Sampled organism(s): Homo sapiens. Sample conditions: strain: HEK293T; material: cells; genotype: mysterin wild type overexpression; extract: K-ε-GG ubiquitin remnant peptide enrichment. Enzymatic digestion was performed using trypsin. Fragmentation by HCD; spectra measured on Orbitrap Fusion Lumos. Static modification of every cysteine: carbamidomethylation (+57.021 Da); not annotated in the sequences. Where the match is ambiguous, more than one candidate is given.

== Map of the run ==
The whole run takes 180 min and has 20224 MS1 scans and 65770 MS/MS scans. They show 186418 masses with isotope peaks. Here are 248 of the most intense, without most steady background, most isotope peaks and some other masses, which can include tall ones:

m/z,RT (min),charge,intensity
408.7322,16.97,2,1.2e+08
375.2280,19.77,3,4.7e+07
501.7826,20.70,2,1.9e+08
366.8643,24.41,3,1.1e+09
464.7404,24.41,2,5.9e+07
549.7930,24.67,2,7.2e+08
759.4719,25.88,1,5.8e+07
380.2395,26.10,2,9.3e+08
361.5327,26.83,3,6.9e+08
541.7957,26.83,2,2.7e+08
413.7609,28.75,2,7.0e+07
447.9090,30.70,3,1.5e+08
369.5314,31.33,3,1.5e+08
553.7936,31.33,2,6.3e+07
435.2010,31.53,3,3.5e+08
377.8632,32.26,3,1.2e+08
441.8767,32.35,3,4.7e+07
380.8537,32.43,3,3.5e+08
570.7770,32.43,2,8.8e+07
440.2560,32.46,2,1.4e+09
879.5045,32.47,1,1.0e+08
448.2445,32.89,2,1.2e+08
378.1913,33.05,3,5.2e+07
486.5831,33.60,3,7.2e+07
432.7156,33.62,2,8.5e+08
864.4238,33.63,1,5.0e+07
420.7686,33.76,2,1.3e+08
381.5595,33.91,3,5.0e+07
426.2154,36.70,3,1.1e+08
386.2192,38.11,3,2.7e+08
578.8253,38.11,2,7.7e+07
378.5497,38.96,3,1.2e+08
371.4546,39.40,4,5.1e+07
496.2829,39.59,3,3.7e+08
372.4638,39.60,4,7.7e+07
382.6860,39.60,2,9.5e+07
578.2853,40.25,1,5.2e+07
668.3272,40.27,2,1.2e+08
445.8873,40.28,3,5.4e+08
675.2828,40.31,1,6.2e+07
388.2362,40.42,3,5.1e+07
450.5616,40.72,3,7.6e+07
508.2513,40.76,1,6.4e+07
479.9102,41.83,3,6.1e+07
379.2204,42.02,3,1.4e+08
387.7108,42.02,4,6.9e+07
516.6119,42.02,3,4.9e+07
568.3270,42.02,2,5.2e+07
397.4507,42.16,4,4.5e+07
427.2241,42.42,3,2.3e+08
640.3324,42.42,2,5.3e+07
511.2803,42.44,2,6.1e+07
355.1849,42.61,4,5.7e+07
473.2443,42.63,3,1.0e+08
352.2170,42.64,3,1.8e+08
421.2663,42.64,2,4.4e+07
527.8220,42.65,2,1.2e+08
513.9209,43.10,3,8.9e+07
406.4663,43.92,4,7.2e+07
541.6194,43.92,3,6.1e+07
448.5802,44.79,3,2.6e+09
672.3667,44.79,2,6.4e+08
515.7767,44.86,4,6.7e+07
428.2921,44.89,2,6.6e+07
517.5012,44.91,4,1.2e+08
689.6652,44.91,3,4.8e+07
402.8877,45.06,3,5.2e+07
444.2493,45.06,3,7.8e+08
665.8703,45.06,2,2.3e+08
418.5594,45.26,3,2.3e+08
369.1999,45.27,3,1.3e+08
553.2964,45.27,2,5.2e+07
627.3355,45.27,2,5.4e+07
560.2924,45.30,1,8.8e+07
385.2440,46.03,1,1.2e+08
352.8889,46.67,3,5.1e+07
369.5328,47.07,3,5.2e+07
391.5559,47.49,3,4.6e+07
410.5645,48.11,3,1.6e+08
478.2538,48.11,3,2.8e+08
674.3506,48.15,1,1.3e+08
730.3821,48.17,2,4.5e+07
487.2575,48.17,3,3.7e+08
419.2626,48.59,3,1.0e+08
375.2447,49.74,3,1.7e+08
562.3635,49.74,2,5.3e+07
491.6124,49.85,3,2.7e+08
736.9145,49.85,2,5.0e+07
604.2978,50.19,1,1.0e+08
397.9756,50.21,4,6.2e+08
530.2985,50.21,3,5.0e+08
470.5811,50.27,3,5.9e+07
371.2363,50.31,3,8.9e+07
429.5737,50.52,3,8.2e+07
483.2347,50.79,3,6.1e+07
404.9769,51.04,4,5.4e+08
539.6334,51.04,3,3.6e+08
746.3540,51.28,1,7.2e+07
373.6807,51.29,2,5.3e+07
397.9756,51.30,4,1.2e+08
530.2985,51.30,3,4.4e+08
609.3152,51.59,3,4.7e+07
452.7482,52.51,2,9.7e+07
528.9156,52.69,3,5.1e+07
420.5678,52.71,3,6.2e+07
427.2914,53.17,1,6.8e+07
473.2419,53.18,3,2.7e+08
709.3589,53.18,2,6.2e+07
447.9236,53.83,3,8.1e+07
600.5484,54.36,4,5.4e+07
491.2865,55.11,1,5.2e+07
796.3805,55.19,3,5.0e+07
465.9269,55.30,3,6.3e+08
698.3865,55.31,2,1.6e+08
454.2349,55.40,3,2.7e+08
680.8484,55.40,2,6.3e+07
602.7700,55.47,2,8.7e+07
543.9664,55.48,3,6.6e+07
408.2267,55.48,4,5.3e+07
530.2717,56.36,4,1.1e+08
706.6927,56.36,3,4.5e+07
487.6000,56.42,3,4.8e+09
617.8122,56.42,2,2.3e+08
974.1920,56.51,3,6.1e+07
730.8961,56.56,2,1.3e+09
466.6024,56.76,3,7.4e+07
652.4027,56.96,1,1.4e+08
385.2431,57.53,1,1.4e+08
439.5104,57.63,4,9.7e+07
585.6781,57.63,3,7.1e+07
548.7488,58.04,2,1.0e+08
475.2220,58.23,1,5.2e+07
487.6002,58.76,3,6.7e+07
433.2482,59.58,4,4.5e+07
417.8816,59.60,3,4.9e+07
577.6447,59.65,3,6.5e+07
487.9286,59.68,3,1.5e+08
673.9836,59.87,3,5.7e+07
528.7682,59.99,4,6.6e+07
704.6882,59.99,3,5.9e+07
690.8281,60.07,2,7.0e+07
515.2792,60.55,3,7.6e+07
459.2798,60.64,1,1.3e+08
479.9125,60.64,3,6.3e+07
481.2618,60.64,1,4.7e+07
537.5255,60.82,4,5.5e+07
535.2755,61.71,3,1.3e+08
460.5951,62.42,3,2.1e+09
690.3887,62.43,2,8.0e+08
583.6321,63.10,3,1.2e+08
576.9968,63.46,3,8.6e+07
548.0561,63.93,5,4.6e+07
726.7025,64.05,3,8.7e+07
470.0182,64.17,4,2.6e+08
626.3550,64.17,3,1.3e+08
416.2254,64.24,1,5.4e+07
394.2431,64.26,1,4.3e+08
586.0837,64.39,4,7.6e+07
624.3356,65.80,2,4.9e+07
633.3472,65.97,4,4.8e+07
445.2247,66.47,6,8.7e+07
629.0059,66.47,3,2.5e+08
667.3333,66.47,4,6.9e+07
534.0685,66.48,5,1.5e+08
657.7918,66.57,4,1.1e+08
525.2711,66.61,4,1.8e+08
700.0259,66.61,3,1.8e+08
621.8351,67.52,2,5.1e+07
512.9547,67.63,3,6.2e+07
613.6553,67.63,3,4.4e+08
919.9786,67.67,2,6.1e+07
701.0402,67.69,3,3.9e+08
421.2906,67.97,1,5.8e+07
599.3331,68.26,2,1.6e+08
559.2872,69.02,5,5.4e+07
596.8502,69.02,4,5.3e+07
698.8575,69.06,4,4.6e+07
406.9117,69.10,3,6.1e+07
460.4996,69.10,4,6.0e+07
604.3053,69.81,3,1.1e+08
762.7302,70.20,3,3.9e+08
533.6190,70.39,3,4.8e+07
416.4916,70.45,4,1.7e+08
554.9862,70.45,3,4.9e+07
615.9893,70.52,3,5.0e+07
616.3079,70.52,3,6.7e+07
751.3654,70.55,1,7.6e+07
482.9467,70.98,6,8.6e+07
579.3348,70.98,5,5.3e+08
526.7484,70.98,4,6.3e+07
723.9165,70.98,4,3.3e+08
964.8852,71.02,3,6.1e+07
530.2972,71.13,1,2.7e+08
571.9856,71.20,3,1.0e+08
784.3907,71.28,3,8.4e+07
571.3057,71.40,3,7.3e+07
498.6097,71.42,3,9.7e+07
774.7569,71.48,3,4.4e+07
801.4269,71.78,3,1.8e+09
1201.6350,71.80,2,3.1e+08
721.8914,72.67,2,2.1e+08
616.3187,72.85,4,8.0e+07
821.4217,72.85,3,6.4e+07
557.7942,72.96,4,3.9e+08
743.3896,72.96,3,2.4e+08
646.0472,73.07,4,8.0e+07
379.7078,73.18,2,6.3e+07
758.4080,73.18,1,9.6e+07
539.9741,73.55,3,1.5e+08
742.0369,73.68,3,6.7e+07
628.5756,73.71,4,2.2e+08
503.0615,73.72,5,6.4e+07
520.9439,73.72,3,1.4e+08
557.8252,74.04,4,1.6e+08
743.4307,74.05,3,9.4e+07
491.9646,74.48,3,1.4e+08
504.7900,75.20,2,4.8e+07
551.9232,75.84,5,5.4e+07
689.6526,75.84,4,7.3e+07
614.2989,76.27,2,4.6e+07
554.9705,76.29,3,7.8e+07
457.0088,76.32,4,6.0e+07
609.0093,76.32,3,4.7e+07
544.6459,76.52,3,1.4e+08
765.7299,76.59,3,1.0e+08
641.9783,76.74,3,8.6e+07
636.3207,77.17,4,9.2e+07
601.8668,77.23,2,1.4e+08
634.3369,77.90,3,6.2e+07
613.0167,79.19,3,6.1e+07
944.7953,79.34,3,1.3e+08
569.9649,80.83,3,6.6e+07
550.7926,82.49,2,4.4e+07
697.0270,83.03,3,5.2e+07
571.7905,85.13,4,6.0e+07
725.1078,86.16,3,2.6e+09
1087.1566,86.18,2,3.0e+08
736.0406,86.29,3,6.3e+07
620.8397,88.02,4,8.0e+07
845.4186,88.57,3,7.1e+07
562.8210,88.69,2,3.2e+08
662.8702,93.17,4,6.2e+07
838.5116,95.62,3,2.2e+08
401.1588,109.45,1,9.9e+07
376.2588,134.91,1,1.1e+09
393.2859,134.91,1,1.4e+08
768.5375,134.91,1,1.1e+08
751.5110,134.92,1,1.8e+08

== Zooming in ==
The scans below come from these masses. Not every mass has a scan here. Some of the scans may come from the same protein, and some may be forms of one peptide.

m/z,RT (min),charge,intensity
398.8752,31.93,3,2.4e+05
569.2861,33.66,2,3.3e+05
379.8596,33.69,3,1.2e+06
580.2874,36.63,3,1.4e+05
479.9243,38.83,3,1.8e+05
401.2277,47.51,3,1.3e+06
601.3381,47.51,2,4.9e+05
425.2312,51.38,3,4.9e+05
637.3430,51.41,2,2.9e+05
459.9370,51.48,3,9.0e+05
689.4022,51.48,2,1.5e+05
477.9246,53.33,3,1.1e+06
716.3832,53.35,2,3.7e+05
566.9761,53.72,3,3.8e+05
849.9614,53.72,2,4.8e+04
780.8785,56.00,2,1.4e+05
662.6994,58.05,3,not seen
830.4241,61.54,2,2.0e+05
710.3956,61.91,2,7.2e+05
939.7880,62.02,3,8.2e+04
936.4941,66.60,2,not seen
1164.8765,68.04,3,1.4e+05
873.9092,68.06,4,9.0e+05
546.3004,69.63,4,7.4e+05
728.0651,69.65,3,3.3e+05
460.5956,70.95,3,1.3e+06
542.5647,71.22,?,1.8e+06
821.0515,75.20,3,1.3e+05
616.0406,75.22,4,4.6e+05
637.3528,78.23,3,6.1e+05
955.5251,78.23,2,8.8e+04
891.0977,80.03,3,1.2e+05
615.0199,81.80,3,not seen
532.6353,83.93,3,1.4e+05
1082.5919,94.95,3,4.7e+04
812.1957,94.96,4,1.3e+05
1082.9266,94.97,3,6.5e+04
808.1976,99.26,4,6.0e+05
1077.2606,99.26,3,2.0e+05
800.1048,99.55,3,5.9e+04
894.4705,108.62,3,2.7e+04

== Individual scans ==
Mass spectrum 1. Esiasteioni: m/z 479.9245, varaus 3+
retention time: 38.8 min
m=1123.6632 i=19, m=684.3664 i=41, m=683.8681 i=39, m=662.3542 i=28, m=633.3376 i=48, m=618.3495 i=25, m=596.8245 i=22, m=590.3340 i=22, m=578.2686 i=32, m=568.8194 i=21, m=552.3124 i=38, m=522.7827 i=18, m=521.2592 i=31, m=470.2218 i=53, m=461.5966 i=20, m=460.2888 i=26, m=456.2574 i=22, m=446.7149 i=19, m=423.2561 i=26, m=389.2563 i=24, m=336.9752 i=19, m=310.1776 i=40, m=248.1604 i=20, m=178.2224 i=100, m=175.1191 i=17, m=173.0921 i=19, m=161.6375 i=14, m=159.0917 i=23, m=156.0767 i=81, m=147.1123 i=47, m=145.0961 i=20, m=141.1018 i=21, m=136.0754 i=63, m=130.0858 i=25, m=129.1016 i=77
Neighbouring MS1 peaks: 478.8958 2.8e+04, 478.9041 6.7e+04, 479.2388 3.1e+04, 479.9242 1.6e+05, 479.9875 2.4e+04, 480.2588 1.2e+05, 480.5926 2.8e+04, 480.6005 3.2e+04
Proposed peptide: ATEKDK[GG]VEIYK (confidence 0.50); else ATEK[GG]DKVEIYK (confidence 0.45)
The site of the modification is ambiguous.
Peak identities for the first candidate:
147.1123: y1
310.1776: y2
423.2561: y3
552.3124: y4
568.8194: y8^2+
633.3376: y9^2+
683.8681: y10^2+
173.0921: b2
129.1016: y1-H2O
130.0858: y1-NH3
145.0961: a2
136.0754: immonium Y
684.3664: y10^2+ isotope

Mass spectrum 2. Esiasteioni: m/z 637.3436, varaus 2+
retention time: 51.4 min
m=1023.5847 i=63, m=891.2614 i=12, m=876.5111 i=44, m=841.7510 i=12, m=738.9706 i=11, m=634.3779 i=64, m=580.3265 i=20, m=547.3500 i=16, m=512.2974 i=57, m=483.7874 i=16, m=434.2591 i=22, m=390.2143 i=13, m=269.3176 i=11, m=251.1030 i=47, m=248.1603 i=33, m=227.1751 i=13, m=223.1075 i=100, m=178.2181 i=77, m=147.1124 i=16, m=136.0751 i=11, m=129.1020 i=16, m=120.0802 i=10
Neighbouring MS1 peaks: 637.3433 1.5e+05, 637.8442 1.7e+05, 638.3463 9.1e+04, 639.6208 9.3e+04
Proposed peptide: SYFK[GG]SISVTK (confidence 0.99)
Peak identities:
147.1124: y1
248.1603: y2
434.2591: y4
547.3500: y5
634.3779: y6
876.5111: y7
1023.5847: y8
512.2974: y8^2+
251.1030: b2
129.1020: y1-H2O
223.1075: a2
390.2143: int FK[GG]
120.0802: immonium F
136.0751: immonium Y

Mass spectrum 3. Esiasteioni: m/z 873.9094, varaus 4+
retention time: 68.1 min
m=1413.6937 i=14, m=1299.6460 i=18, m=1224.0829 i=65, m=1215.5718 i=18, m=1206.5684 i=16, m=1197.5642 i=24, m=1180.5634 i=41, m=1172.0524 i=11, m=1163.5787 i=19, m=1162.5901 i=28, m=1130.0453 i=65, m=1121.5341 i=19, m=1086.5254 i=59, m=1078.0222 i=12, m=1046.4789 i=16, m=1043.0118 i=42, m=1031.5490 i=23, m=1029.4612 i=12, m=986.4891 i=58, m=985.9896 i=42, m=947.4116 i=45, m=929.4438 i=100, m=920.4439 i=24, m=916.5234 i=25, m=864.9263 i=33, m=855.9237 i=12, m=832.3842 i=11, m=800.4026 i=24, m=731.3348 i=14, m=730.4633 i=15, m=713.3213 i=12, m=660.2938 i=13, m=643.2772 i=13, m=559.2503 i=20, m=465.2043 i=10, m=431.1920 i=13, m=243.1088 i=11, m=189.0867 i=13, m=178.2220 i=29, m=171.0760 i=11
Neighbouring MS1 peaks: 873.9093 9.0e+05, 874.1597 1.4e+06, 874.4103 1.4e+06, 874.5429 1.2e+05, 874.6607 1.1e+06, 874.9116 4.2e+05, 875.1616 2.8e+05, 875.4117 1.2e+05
Proposed peptide: STNQQTATDVSTSSNIEESVNHMDGESLK[GG]LR (confidence 0.99)
Peak identities:
730.4633: y5
916.5234: y7
1031.5490: y8
1162.5901: y9
1299.6460: y10
1413.6937: y11
800.4026: y13^2+
864.9263: y14^2+
929.4438: y15^2+
985.9896: y16^2+
1043.0118: y17^2+
1086.5254: y18^2+
1130.0453: y19^2+
1180.5634: y20^2+
1224.0829: y21^2+
189.0867: b2
431.1920: b4
559.2503: b5
660.2938: b6
731.3348: b7
832.3842: b8
947.4116: b9
1046.4789: b10
855.9237: y14-H2O^2+
920.4439: y15-H2O^2+
1078.0222: y18-NH3^2+
1121.5341: y19-NH3^2+
1172.0524: y20-NH3^2+
1215.5718: y21-NH3^2+
171.0760: b2-H2O
643.2772: b6-NH3
713.3213: b7-H2O
1029.4612: b10-NH3
243.1088: int NQ
986.4891: y16^2+ isotope

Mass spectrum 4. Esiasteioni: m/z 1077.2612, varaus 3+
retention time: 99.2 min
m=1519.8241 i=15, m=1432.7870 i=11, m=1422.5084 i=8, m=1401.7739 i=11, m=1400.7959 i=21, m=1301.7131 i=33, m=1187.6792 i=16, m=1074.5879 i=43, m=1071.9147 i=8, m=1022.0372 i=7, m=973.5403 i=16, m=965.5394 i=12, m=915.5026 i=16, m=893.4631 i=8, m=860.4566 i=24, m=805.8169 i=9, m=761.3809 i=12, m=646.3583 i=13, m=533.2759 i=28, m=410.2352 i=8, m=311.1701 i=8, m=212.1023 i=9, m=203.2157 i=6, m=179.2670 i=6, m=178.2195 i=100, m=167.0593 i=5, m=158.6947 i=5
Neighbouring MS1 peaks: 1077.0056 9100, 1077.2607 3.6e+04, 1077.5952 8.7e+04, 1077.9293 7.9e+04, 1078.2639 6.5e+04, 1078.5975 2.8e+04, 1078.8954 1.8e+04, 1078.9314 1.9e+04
Proposed peptide: GVSPEPIHLK[GG]IFSPNVVNLTLVDLPGMTK (confidence 0.90)
Peak identities:
533.2759: y5
646.3583: y6
761.3809: y7
860.4566: y8
973.5403: y9
1074.5879: y10
1187.6792: y11
1301.7131: y12
1400.7959: y13
1432.7870: b12
1519.8241: b13
915.5026: b16^2+
212.1023: int PN
311.1701: int PNV

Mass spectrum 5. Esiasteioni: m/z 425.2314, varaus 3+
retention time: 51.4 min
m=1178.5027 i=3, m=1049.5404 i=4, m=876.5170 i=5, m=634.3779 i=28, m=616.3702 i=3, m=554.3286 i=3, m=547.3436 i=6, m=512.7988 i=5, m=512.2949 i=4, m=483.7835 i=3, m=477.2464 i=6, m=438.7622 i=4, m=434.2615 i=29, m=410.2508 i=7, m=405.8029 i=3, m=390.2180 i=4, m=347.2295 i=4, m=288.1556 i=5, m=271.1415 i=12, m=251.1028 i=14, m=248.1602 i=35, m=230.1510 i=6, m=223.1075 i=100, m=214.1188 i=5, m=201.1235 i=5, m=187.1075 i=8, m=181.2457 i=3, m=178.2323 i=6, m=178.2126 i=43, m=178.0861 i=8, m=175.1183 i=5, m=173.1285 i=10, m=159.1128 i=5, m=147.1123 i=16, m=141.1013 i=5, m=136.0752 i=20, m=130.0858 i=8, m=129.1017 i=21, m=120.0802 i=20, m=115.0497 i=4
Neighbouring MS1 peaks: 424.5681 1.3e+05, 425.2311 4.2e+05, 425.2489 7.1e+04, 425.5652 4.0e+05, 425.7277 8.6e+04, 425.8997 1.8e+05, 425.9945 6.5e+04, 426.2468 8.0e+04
Same neutral mass as scan 2, in a different charge state and at about the same time. Recurring here: scan 2's b2, y1, y2, y4, y5, y6, y7 and y8^2+.
Proposed peptide: SYFK[GG]SISVTK (confidence 0.99)
Peak identities:
147.1123: y1
248.1602: y2
347.2295: y3
434.2615: y4
547.3436: y5
634.3779: y6
876.5170: y7
438.7622: y7^2+
512.2949: y8^2+
251.1028: b2
129.1017: y1-H2O
130.0858: y1-NH3
230.1510: y2-H2O
616.3702: y6-H2O
223.1075: a2
159.1128: int SV-CO
173.1285: int SI-CO
187.1075: int SV
201.1235: int SI
288.1556: int SIS
477.2464: int FK[GG]S
120.0802: immonium F
136.0752: immonium Y
512.7988: y8^2+ isotope

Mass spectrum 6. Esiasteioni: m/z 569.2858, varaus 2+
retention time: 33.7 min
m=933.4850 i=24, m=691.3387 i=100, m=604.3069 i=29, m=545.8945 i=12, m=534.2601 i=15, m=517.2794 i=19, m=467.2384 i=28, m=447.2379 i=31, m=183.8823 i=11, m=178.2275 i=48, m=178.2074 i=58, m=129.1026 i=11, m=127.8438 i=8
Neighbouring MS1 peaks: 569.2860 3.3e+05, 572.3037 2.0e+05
Proposed peptide: GFK[GG]SSGVEGR (confidence 0.90)
Peak identities:
517.2794: y5
604.3069: y6
691.3387: y7
933.4850: y8
467.2384: y8^2+
447.2379: b3
534.2601: b4

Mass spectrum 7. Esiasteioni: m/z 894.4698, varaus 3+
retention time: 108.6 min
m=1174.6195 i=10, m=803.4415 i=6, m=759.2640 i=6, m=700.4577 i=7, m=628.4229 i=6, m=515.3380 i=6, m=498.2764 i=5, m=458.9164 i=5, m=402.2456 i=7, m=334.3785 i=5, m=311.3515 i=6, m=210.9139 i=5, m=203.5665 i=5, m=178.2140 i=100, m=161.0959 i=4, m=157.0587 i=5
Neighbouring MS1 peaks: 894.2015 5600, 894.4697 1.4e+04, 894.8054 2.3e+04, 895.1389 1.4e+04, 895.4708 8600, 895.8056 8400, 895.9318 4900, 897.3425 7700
Proposed peptide: GIFETK[GG]FLSQIESDCLALLQVR (confidence 0.60)
Peak identities:
402.2456: y3
515.3380: y4
628.4229: y5
1174.6195: y10

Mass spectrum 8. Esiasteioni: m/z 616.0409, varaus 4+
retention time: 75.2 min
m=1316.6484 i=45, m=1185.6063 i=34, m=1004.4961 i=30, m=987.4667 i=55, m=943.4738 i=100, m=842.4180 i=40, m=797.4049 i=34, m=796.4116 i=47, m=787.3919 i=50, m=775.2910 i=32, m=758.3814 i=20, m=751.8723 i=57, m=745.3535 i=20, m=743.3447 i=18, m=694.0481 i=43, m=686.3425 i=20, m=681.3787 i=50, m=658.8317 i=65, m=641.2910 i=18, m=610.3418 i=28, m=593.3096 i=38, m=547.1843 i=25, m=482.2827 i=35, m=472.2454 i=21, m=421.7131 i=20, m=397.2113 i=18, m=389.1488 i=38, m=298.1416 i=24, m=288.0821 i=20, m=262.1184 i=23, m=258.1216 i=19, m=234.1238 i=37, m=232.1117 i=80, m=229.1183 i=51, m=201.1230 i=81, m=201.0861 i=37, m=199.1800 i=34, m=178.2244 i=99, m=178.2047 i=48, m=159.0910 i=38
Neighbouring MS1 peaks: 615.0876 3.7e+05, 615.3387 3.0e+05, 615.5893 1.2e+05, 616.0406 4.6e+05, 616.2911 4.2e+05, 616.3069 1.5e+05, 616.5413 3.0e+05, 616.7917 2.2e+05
Proposed peptide: VECVGDDIAWMK[GG]FDAQGHLR (confidence 0.99)
Peak identities:
482.2827: y4
610.3418: y5
681.3787: y6
796.4116: y7
943.4738: y8
472.2454: y8^2+
1185.6063: y9
593.3096: y9^2+
1316.6484: y10
658.8317: y10^2+
751.8723: y11^2+
787.3919: y12^2+
987.4667: y16^2+
229.1183: b2
389.1488: b3
775.2910: b7
201.1230: a2
258.1216: int AW
288.0821: int GDD
159.0910: immonium W

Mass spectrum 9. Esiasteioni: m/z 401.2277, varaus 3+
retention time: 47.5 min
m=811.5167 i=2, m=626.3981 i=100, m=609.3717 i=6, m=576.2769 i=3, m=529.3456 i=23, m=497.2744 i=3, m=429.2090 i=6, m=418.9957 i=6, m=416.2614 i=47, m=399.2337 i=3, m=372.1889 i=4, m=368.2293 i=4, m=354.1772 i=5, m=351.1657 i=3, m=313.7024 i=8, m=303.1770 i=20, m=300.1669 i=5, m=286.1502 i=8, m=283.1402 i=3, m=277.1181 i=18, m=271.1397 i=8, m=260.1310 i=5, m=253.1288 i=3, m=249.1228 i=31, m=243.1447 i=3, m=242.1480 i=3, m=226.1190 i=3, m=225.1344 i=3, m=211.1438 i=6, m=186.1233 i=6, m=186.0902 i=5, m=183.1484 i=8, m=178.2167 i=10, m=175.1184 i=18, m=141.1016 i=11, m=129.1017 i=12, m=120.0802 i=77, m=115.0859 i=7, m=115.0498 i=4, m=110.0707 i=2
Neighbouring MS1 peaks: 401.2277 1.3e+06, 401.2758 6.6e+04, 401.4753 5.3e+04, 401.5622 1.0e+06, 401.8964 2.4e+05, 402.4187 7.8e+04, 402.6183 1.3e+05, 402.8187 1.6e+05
Proposed peptide: FEGK[GG]PLLQR (confidence 0.99)
Peak identities:
175.1184: y1
303.1770: y2
416.2614: y3
529.3456: y4
626.3981: y5
313.7024: y5^2+
277.1181: b2
576.2769: b4
286.1502: y2-NH3
399.2337: y3-NH3
609.3717: y5-NH3
249.1228: a2
183.1484: int PL-CO
211.1438: int PL
242.1480: int LQ
300.1669: int GK[GG]
429.2090: int EGK[GG]
120.0802: immonium F

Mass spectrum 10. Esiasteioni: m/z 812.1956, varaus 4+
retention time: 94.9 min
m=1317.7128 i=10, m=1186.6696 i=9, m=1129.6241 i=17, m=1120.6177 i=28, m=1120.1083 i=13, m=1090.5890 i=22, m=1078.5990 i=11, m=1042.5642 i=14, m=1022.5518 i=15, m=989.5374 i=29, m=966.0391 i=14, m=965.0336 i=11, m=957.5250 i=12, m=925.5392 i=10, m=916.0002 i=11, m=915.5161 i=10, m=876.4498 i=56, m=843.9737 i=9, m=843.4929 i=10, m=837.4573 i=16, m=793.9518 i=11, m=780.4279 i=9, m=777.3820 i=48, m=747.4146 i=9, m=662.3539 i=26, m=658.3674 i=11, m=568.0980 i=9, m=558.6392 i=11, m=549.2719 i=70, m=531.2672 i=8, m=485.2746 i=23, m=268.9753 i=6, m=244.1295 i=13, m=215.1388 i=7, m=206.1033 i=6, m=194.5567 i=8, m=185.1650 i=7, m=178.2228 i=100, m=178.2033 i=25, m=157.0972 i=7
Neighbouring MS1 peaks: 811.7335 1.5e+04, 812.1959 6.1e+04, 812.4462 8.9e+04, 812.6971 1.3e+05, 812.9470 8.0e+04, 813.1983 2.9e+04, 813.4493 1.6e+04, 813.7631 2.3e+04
Against scan 4, this peptide measures about 15.99 Da heavier. Shifted by that mass: scan 4's y5 to 549.2719, y6 to 662.3539, y7 to 777.3820, y8 to 876.4498, y9 to 989.5374.
Proposed peptide: GVSPEPIHLK[GG]IFSPNVVNLTLVDLPGM[Oxidation]TK (confidence 0.90)
Peak identities:
549.2719: y5
662.3539: y6
777.3820: y7
876.4498: y8
989.5374: y9
1090.5890: y10
1317.7128: y12
157.0972: b2
244.1295: b3
965.0336: b17^2+
1078.5990: b19^2+
485.2746: y5-CH4SO
925.5392: y9-CH4SO
1120.1083: b20-H2O^2+
1120.6177: b20-NH3^2+
215.1388: int LT

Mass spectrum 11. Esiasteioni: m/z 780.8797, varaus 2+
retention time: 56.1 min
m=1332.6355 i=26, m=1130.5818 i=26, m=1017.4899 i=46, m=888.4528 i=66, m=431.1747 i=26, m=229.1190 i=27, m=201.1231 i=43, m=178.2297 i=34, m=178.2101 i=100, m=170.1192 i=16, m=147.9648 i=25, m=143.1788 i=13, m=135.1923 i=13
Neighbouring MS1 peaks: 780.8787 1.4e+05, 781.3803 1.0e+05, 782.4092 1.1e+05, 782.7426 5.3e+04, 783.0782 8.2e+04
Proposed peptide: DISDIEGEK[GG]DGIR (confidence 0.90)
Peak identities:
888.4528: y7
1017.4899: y8
1130.5818: y9
1332.6355: y11
229.1190: b2
431.1747: b4
201.1231: a2

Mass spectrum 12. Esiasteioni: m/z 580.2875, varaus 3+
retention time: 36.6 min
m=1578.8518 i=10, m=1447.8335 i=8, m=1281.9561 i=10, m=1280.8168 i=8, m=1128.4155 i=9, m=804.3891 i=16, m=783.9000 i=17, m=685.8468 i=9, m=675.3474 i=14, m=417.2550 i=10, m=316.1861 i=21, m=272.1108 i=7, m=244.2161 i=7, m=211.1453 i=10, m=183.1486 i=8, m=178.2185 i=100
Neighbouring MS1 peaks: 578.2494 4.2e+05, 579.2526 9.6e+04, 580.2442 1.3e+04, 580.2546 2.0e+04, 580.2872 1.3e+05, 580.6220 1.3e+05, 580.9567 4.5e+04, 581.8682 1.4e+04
Proposed peptide: DGPVRPQNAEEEK[GG]R (confidence 0.90)
Peak identities:
417.2550: y2
675.3474: y4
804.3891: y5
685.8468: y10^2+
783.9000: y12^2+

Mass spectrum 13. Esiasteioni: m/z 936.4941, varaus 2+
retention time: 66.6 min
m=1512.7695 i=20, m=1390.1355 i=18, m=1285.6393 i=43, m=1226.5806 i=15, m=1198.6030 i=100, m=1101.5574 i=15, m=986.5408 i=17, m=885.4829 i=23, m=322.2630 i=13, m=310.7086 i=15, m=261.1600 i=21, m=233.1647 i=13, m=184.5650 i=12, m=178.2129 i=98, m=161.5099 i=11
Proposed peptide: IFVGGLSPDTPEEK[GG]IR (confidence 0.90)
Peak identities:
885.4829: y6
986.5408: y7
1101.5574: y8
1198.6030: y9
1285.6393: y10
1512.7695: y13
261.1600: b2
233.1647: a2

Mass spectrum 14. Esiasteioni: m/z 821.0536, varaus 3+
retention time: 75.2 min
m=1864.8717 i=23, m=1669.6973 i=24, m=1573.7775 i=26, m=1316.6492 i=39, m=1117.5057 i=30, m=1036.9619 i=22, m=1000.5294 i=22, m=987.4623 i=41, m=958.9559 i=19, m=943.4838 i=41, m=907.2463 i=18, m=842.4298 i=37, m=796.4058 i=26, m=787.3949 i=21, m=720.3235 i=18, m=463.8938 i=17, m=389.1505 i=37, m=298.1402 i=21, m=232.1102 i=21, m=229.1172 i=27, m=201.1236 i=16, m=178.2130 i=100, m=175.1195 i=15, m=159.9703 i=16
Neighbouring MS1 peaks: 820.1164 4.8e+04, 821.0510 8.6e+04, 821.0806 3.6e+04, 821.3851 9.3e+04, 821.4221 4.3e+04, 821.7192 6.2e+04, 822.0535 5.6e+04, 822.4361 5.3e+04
The same neutral mass as scan 8, at another charge and at about the same time. Shared peaks include that scan's b2, b3, y7, y8, y10, y12^2+ and y16^2+.
Proposed peptide: VECVGDDIAWMK[GG]FDAQGHLR (confidence 0.90)
Peak identities:
175.1195: y1
796.4058: y7
943.4838: y8
1316.6492: y10
1573.7775: y12
787.3949: y12^2+
958.9559: y15^2+
987.4623: y16^2+
229.1172: b2
389.1505: b3
201.1236: a2

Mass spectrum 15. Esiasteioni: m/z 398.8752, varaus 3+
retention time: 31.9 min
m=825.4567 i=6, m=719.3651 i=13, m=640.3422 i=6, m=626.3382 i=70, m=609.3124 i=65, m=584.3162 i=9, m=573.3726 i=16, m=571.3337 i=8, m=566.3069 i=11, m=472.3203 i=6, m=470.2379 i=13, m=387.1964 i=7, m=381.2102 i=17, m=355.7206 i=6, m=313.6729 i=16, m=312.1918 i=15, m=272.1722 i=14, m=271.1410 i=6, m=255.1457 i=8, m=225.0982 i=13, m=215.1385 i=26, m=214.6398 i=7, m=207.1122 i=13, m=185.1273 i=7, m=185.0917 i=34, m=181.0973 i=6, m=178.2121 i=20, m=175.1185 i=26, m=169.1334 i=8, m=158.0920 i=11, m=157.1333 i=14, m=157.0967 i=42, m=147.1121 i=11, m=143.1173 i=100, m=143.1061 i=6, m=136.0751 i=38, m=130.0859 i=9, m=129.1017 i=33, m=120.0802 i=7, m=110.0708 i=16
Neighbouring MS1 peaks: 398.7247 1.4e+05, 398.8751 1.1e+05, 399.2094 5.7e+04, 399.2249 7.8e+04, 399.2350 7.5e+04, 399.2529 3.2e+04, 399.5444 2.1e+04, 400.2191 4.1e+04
Proposed peptide: LAYQTDNK[GG]K (confidence 0.90)
Peak identities:
147.1121: y1
719.3651: y5
185.1273: b2
129.1017: y1-H2O
130.0859: y1-NH3
157.1333: a2
136.0751: immonium Y

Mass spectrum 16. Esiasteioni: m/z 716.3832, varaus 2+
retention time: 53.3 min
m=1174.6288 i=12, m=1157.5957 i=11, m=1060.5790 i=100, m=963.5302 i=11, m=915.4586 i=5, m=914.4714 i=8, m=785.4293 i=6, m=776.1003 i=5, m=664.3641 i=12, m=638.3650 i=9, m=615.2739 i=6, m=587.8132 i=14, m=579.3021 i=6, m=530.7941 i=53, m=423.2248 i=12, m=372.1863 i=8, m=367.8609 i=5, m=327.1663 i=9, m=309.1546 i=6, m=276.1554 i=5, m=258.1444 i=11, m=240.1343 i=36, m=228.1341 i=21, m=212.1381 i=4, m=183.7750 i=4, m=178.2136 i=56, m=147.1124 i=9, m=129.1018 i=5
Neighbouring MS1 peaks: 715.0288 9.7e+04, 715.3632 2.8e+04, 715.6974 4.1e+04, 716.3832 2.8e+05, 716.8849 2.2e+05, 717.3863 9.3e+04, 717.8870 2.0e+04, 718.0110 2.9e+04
Proposed peptide: GSLNPGK[GG]QLFEK (confidence 0.99)
Peak identities:
147.1124: y1
276.1554: y2
423.2248: y3
664.3641: y5
963.5302: y7
1060.5790: y8
530.7941: y8^2+
1174.6288: y9
587.8132: y9^2+
258.1444: b3
372.1863: b4
129.1018: y1-H2O
1157.5957: y9-NH3
579.3021: y9-NH3^2+
240.1343: b3-H2O
228.1341: int LN
638.3650: int PGK[GG]QL
785.4293: int PGK[GG]QLF

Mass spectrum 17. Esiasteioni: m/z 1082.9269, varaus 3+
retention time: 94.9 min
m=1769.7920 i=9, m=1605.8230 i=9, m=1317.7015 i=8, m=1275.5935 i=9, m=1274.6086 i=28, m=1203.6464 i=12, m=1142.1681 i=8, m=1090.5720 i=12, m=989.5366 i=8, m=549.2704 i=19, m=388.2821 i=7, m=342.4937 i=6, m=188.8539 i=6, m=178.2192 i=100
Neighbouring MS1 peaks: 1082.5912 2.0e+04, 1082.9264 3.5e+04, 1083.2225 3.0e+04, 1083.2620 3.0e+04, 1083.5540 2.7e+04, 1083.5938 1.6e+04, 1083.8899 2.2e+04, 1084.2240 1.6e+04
Proposed peptide: GVSPEPIHLK[GG]IFSPNVVNLTLVDLPGM[Oxidation]TK at M+1 (confidence 0.50); else GVSPEPIHLK[GG]IFSPNVVNLTLVDLP[Oxidation]GMTK at M+1 (confidence 0.10)
The site of the modification is ambiguous.
Peak identities for the first candidate:
549.2704: y5
989.5366: y9
1090.5720: y10
1203.6464: y11
1317.7015: y12

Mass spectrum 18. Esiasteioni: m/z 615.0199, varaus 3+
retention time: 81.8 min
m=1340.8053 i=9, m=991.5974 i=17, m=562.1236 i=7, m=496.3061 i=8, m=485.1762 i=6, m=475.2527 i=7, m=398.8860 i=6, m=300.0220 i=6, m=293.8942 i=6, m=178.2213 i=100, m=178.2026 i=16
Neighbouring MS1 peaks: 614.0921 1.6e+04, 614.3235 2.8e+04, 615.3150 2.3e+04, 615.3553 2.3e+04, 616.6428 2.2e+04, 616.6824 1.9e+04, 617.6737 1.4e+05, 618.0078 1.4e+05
Proposed peptide: YTLDFLVPAK[GG]HLLAK (confidence 0.55)
Peak identities:
991.5974: y8
496.3061: y8^2+

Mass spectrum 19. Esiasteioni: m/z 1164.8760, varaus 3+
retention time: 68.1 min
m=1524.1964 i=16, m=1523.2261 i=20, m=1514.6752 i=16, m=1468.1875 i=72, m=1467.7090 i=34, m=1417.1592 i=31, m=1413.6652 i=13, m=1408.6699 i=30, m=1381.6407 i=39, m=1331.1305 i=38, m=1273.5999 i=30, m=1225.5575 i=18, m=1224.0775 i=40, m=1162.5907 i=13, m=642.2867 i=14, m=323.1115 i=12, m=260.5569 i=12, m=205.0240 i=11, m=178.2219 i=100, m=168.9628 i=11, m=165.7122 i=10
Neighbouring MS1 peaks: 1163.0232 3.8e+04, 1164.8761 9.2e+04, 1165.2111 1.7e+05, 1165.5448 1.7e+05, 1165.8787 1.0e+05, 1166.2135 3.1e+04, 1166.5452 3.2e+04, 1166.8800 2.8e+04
The same neutral mass as scan 3, at another charge and at about the same time. Shared peaks include scan 3's y9, y11 and y21^2+.
Proposed peptide: STNQQTATDVSTSSNIEESVNHMDGESLK[GG]LR (confidence 0.90)
Peak identities:
1162.5907: y9
1413.6652: y11
1224.0775: y21^2+
1273.5999: y22^2+
1331.1305: y23^2+
1381.6407: y24^2+
1417.1592: y25^2+
1467.7090: y26^2+
1408.6699: y25-NH3^2+
1523.2261: y27-NH3^2+
642.2867: b6-H2O

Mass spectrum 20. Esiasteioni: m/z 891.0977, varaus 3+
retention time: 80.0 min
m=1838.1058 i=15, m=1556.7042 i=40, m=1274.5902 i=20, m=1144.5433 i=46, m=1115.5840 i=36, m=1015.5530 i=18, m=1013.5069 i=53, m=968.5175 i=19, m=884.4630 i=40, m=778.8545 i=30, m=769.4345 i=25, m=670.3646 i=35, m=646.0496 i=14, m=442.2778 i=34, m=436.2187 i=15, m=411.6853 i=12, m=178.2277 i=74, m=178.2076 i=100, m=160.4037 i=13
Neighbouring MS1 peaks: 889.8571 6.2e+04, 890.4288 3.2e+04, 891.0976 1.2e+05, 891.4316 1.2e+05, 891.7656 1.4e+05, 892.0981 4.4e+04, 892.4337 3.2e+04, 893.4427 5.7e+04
Proposed peptide: NDGNLK[GG]VIFPDAEMEDVNNPGLR (confidence 0.90)
Peak identities:
442.2778: y4
670.3646: y6
769.4345: y7
884.4630: y8
1013.5069: y9
1144.5433: y10
1556.7042: y14
778.8545: y14^2+
968.5175: b8
1115.5840: b9

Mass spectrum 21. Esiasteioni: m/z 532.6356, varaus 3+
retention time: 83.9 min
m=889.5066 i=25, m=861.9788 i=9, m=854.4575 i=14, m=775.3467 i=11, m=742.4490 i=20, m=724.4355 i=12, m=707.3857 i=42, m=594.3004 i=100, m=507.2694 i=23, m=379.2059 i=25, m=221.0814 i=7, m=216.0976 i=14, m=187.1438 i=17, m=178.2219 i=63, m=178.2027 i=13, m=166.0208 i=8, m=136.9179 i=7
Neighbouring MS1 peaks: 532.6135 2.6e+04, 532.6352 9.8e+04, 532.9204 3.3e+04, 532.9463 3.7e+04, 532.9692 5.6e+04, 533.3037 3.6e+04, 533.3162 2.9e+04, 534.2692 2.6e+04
Proposed peptide: K[GG]VLLSSFLSQFGR (confidence 0.90)
Peak identities:
379.2059: y3
507.2694: y4
594.3004: y5
707.3857: y6
854.4575: y7
742.4490: b6
724.4355: b6-H2O
216.0976: int SQ

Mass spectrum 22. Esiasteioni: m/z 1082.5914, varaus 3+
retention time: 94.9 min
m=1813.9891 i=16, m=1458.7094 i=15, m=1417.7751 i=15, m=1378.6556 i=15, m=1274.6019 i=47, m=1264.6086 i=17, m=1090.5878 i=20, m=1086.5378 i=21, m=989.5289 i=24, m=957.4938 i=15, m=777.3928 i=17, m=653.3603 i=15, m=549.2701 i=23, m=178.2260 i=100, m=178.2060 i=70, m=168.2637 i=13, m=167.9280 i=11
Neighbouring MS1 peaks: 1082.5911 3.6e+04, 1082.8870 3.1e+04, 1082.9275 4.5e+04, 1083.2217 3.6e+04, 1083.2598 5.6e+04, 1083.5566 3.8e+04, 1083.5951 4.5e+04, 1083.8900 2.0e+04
The same neutral mass as scan 10, in a different charge state and at about the same time. Recurring here: scan 10's y5, y7, y9 and y10.
Proposed peptide: GVSPEPIHLK[GG]IFSPNVVNLTLVDLPGM[Oxidation]TK (confidence 0.60)
Peak identities:
549.2701: y5
777.3928: y7
989.5289: y9
1090.5878: y10
1813.9891: y17
1417.7751: b26-NH3^2+

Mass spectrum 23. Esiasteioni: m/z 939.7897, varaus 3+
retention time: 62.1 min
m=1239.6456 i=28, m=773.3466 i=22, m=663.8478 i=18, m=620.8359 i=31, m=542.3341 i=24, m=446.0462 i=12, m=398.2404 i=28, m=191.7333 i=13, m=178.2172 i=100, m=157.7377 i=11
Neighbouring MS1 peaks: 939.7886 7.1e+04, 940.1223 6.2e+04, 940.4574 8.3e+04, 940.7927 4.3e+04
Proposed peptide: NTQK[GG]YLQEEENSPPSDSTIPGIQK (confidence 0.60)
Peak identities:
542.3341: y5
1239.6456: y12
663.8478: y13^2+

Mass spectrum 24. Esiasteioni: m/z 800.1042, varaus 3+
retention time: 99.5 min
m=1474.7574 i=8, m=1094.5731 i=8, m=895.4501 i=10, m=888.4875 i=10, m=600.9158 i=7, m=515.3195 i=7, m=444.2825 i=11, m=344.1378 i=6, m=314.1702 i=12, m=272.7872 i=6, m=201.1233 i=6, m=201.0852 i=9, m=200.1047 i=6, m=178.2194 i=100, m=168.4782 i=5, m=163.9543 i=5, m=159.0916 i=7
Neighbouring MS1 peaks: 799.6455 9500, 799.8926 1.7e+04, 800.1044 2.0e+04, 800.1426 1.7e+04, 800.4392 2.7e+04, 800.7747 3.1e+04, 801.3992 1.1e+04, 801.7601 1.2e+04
Proposed peptide: EALIAQISTNVEQLMK[GG]APSLK (confidence 0.90)
Peak identities:
444.2825: y4
515.3195: y5
888.4875: y7
201.0852: b2
314.1702: b3

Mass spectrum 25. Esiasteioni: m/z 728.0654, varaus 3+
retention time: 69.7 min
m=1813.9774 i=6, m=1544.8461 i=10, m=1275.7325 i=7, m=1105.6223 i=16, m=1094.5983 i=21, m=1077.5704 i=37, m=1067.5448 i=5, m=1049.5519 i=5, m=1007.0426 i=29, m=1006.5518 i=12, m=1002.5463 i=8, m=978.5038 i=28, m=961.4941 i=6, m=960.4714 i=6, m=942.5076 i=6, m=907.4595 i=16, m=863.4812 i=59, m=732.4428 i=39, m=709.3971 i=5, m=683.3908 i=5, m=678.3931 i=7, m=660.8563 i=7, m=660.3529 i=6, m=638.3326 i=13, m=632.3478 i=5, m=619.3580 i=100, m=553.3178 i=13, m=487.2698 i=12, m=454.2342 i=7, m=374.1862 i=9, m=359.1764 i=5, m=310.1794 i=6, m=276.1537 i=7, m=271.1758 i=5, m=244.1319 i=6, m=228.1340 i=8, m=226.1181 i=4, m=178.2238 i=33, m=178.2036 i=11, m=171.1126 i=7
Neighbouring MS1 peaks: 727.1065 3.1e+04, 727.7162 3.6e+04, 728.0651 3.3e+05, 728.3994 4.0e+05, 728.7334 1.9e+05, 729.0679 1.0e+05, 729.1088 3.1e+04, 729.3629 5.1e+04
Proposed peptide: GLGATTHPTAAVK[GG]MLPTFVR (confidence 0.99)
Peak identities:
619.3580: y5
310.1794: y5^2+
732.4428: y6
863.4812: y7
1105.6223: y8
553.3178: y8^2+
1275.7325: y10
1544.8461: y13
942.5076: y16^2+
1006.5518: y18^2+
171.1126: b2
228.1340: b3
638.3326: b7
907.4595: b10
454.2342: b10^2+
978.5038: b11
1077.5704: b12
660.3529: b13^2+
960.4714: b11-H2O
226.1181: int TAA-H2O
244.1319: int TAA
374.1862: int K[GG]M
487.2698: int K[GG]ML
660.8563: b13^2+ isotope

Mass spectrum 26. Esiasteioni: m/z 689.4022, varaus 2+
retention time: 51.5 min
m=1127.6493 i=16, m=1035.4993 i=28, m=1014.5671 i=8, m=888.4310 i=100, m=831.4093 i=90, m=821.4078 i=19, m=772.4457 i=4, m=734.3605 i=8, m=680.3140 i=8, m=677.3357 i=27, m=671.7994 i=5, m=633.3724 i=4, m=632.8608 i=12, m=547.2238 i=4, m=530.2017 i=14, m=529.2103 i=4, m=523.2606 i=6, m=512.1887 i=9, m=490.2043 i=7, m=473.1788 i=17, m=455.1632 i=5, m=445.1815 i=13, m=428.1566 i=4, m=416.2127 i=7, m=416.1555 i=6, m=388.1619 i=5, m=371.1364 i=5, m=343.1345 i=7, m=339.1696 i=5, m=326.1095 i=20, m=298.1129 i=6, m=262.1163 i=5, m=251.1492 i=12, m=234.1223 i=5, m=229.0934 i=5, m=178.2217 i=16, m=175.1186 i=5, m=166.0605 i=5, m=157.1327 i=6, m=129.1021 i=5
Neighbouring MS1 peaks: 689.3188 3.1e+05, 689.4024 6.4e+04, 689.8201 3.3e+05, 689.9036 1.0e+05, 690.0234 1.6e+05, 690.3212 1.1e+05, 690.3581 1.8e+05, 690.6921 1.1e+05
Proposed peptide: IHLEIK[GG]QLNR (confidence 0.90)
Peak identities:
175.1186: y1
772.4457: y5
1014.5671: y7
1127.6493: y8
632.8608: y9^2+
251.1492: b2
Probable second peptide in the scan: GGGGNFGPGPGSNFR (2+), giving b4 229.0934, b5 343.1345, b6 490.2043, y4 523.2606, b7 547.2238, y6 677.3357, y7 734.3605, y8 831.4093, y9 888.4310, y10 1035.4993

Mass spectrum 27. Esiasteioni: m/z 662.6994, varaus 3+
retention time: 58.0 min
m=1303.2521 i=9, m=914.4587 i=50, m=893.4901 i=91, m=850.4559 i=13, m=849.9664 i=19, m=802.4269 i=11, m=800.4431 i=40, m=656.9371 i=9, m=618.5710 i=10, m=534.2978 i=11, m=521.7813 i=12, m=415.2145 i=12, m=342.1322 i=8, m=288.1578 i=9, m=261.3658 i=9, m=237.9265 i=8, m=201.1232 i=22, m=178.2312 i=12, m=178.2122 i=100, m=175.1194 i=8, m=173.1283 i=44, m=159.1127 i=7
Proposed peptide: SISVTK[GG]ITKPDGIVEER (confidence 0.85)
Peak identities:
175.1194: y1
914.4587: y8
521.7813: y9^2+
800.4431: y13^2+
849.9664: y14^2+
893.4901: y15^2+
201.1232: b2
288.1578: b3
173.1283: a2

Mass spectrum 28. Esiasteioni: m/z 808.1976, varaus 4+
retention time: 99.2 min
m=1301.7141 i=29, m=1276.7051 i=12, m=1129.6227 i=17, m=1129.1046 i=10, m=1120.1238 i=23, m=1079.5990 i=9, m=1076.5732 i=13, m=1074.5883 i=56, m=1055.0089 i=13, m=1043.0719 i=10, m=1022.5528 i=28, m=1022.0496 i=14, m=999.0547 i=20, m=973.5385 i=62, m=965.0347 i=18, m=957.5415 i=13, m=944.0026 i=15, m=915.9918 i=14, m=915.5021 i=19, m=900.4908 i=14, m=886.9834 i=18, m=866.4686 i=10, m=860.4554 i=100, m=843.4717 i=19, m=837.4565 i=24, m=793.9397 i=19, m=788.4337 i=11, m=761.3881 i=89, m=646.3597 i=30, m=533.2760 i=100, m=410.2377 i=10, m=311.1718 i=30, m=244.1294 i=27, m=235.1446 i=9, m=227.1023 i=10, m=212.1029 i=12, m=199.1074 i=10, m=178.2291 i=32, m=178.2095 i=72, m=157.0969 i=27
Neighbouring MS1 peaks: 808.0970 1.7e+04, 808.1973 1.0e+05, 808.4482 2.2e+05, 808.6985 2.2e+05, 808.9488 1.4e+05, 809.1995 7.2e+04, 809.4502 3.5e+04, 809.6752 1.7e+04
The same neutral mass as scan 4, at another charge and at about the same time. Recurring here: scan 4's b16^2+, y5, y6, y7, y8, y9, y10 and y12.
Proposed peptide: GVSPEPIHLK[GG]IFSPNVVNLTLVDLPGMTK (confidence 0.90)
Peak identities:
533.2760: y5
646.3597: y6
761.3881: y7
860.4554: y8
973.5385: y9
1074.5883: y10
1301.7141: y12
793.9397: y28^4+
157.0969: b2
244.1294: b3
915.5021: b16^2+
965.0347: b17^2+
1022.0496: b18^2+
1120.1238: b20-H2O^2+
199.1074: int PE-CO
212.1029: int PN
227.1023: int PE
311.1718: int PNV
410.2377: int PNVV
1022.5528: b18^2+ isotope

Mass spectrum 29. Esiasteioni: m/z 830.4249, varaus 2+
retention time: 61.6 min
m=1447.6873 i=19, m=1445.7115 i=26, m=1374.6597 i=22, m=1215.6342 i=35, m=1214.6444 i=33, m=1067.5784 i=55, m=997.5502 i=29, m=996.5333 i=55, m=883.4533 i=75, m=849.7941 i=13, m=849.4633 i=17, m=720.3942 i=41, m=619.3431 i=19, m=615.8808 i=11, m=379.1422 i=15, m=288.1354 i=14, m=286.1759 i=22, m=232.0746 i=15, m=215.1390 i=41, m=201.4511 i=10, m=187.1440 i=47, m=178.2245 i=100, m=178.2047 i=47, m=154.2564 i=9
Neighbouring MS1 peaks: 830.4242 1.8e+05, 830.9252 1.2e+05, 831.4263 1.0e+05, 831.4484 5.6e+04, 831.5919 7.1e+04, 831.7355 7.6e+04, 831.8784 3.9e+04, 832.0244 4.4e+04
Proposed peptide: no reliable match

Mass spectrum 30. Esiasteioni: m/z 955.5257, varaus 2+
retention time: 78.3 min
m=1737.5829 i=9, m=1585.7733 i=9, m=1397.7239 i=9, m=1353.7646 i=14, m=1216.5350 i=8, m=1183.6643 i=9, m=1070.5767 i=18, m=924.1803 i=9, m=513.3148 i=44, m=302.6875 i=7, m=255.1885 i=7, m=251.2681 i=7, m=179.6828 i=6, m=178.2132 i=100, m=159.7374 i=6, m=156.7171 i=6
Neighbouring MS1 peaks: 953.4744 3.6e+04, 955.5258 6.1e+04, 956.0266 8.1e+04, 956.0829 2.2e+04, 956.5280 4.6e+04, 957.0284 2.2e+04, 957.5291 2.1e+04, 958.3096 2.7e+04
Proposed peptide: WAGK[GG]GLLGCNIIPLQR (confidence 0.90)
Peak identities:
513.3148: y4
1070.5767: y9
1183.6643: y10
1353.7646: y12
1397.7239: b12

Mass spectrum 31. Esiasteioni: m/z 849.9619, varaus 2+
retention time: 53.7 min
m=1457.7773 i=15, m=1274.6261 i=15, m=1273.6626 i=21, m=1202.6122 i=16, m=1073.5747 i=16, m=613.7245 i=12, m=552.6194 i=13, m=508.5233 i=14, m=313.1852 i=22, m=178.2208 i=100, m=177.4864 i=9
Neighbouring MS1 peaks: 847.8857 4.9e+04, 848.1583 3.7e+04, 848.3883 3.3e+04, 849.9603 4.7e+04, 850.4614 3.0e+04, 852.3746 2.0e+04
Proposed peptide: IQALAEETAQNLK[GG]R (confidence 0.90)
Peak identities:
1073.5747: y8
1202.6122: y9
1273.6626: y10
1457.7773: y12
313.1852: b3

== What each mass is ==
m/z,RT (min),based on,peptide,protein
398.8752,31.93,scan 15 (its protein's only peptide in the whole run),LAYQTDNK[GG]K,TTC19 (rests on one peptide)
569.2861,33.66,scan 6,GFK[GG]SSGVEGR,HK2
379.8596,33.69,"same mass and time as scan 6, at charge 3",GFK[GG]SSGVEGR,HK2
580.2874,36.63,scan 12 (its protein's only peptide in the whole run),DGPVRPQNAEEEK[GG]R,SLC39A7 (rests on one peptide)
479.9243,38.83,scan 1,ATEKDK[GG]VEIYK (site uncertain),EXOSC1
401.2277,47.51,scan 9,FEGK[GG]PLLQR,BOLA2
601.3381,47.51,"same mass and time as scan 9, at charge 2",FEGK[GG]PLLQR,BOLA2
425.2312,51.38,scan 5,SYFK[GG]SISVTK,HAX1
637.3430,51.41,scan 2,SYFK[GG]SISVTK,HAX1
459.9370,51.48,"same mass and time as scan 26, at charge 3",IHLEIK[GG]QLNR,LMAN1
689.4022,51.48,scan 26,IHLEIK[GG]QLNR,LMAN1
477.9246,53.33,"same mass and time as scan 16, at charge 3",GSLNPGK[GG]QLFEK,HK2 (or a close relative)
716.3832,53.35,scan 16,GSLNPGK[GG]QLFEK,HK2 (or a close relative)
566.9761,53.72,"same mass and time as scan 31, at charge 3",IQALAEETAQNLK[GG]R,EXOC8
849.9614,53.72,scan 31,IQALAEETAQNLK[GG]R,EXOC8
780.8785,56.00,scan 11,DISDIEGEK[GG]DGIR,HK2
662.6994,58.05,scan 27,SISVTK[GG]ITKPDGIVEER,HAX1
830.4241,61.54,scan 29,unassigned,-
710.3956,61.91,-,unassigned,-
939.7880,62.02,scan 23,NTQK[GG]YLQEEENSPPSDSTIPGIQK (uncertain),"CDKAL1, if the peptide is right"
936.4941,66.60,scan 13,IFVGGLSPDTPEEK[GG]IR,HNRNPD
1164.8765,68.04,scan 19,STNQQTATDVSTSSNIEESVNHMDGESLK[GG]LR,MORC3
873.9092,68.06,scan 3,STNQQTATDVSTSSNIEESVNHMDGESLK[GG]LR,MORC3
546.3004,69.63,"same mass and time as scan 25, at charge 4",GLGATTHPTAAVK[GG]MLPTFVR,HK2
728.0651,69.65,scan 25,GLGATTHPTAAVK[GG]MLPTFVR,HK2
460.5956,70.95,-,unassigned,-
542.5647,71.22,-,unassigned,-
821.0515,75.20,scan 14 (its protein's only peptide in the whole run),VECVGDDIAWMK[GG]FDAQGHLR,PCK1 (rests on one peptide)
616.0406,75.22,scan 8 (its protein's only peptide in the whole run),VECVGDDIAWMK[GG]FDAQGHLR,PCK1 (rests on one peptide)
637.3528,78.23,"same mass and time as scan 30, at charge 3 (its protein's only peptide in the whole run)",WAGK[GG]GLLGCNIIPLQR,PSMD9 (rests on one peptide)
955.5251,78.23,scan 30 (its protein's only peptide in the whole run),WAGK[GG]GLLGCNIIPLQR,PSMD9 (rests on one peptide)
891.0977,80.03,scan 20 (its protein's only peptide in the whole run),NDGNLK[GG]VIFPDAEMEDVNNPGLR,CDK5RAP1 (rests on one peptide)
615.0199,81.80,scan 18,YTLDFLVPAK[GG]HLLAK (uncertain),"ARHGEF40, if the peptide is right"
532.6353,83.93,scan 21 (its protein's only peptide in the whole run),K[GG]VLLSSFLSQFGR,BCDIN3D (rests on one peptide)
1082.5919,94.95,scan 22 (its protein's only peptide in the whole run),GVSPEPIHLK[GG]IFSPNVVNLTLVDLPGM[Oxidation]TK (uncertain),"DNM1L, if the peptide is right (rests on one peptide)"
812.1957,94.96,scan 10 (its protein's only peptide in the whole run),GVSPEPIHLK[GG]IFSPNVVNLTLVDLPGM[Oxidation]TK,DNM1L (rests on one peptide)
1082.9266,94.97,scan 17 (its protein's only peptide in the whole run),GVSPEPIHLK[GG]IFSPNVVNLTLVDLPGM[Oxidation]TK at M+1 (only a guess),"DNM1L, if the peptide is right (rests on one peptide)"
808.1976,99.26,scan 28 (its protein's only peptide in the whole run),GVSPEPIHLK[GG]IFSPNVVNLTLVDLPGMTK,DNM1L (rests on one peptide)
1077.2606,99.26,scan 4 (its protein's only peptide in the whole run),GVSPEPIHLK[GG]IFSPNVVNLTLVDLPGMTK,DNM1L (rests on one peptide)
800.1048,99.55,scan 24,EALIAQISTNVEQLMK[GG]APSLK,IQCB1
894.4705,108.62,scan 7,GIFETK[GG]FLSQIESDCLALLQVR (uncertain),"HK2, if the peptide is right"

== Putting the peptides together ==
- Scans 2, 5 and 27: 2 peptides of HCLS1-associated protein X-1 (HAX1, O00165). These scans cover residues 206-226 of its 279 residues.
- Scans 6, 11, 16 and 25: 4 peptides of Hexokinase-2 (HK2, P52789). These scans cover residues 50-69, 174-183, 284-295 and 338-350 of its 917 residues. 1 of the peptides could also come from a close relative. Scan 7 may belong here too.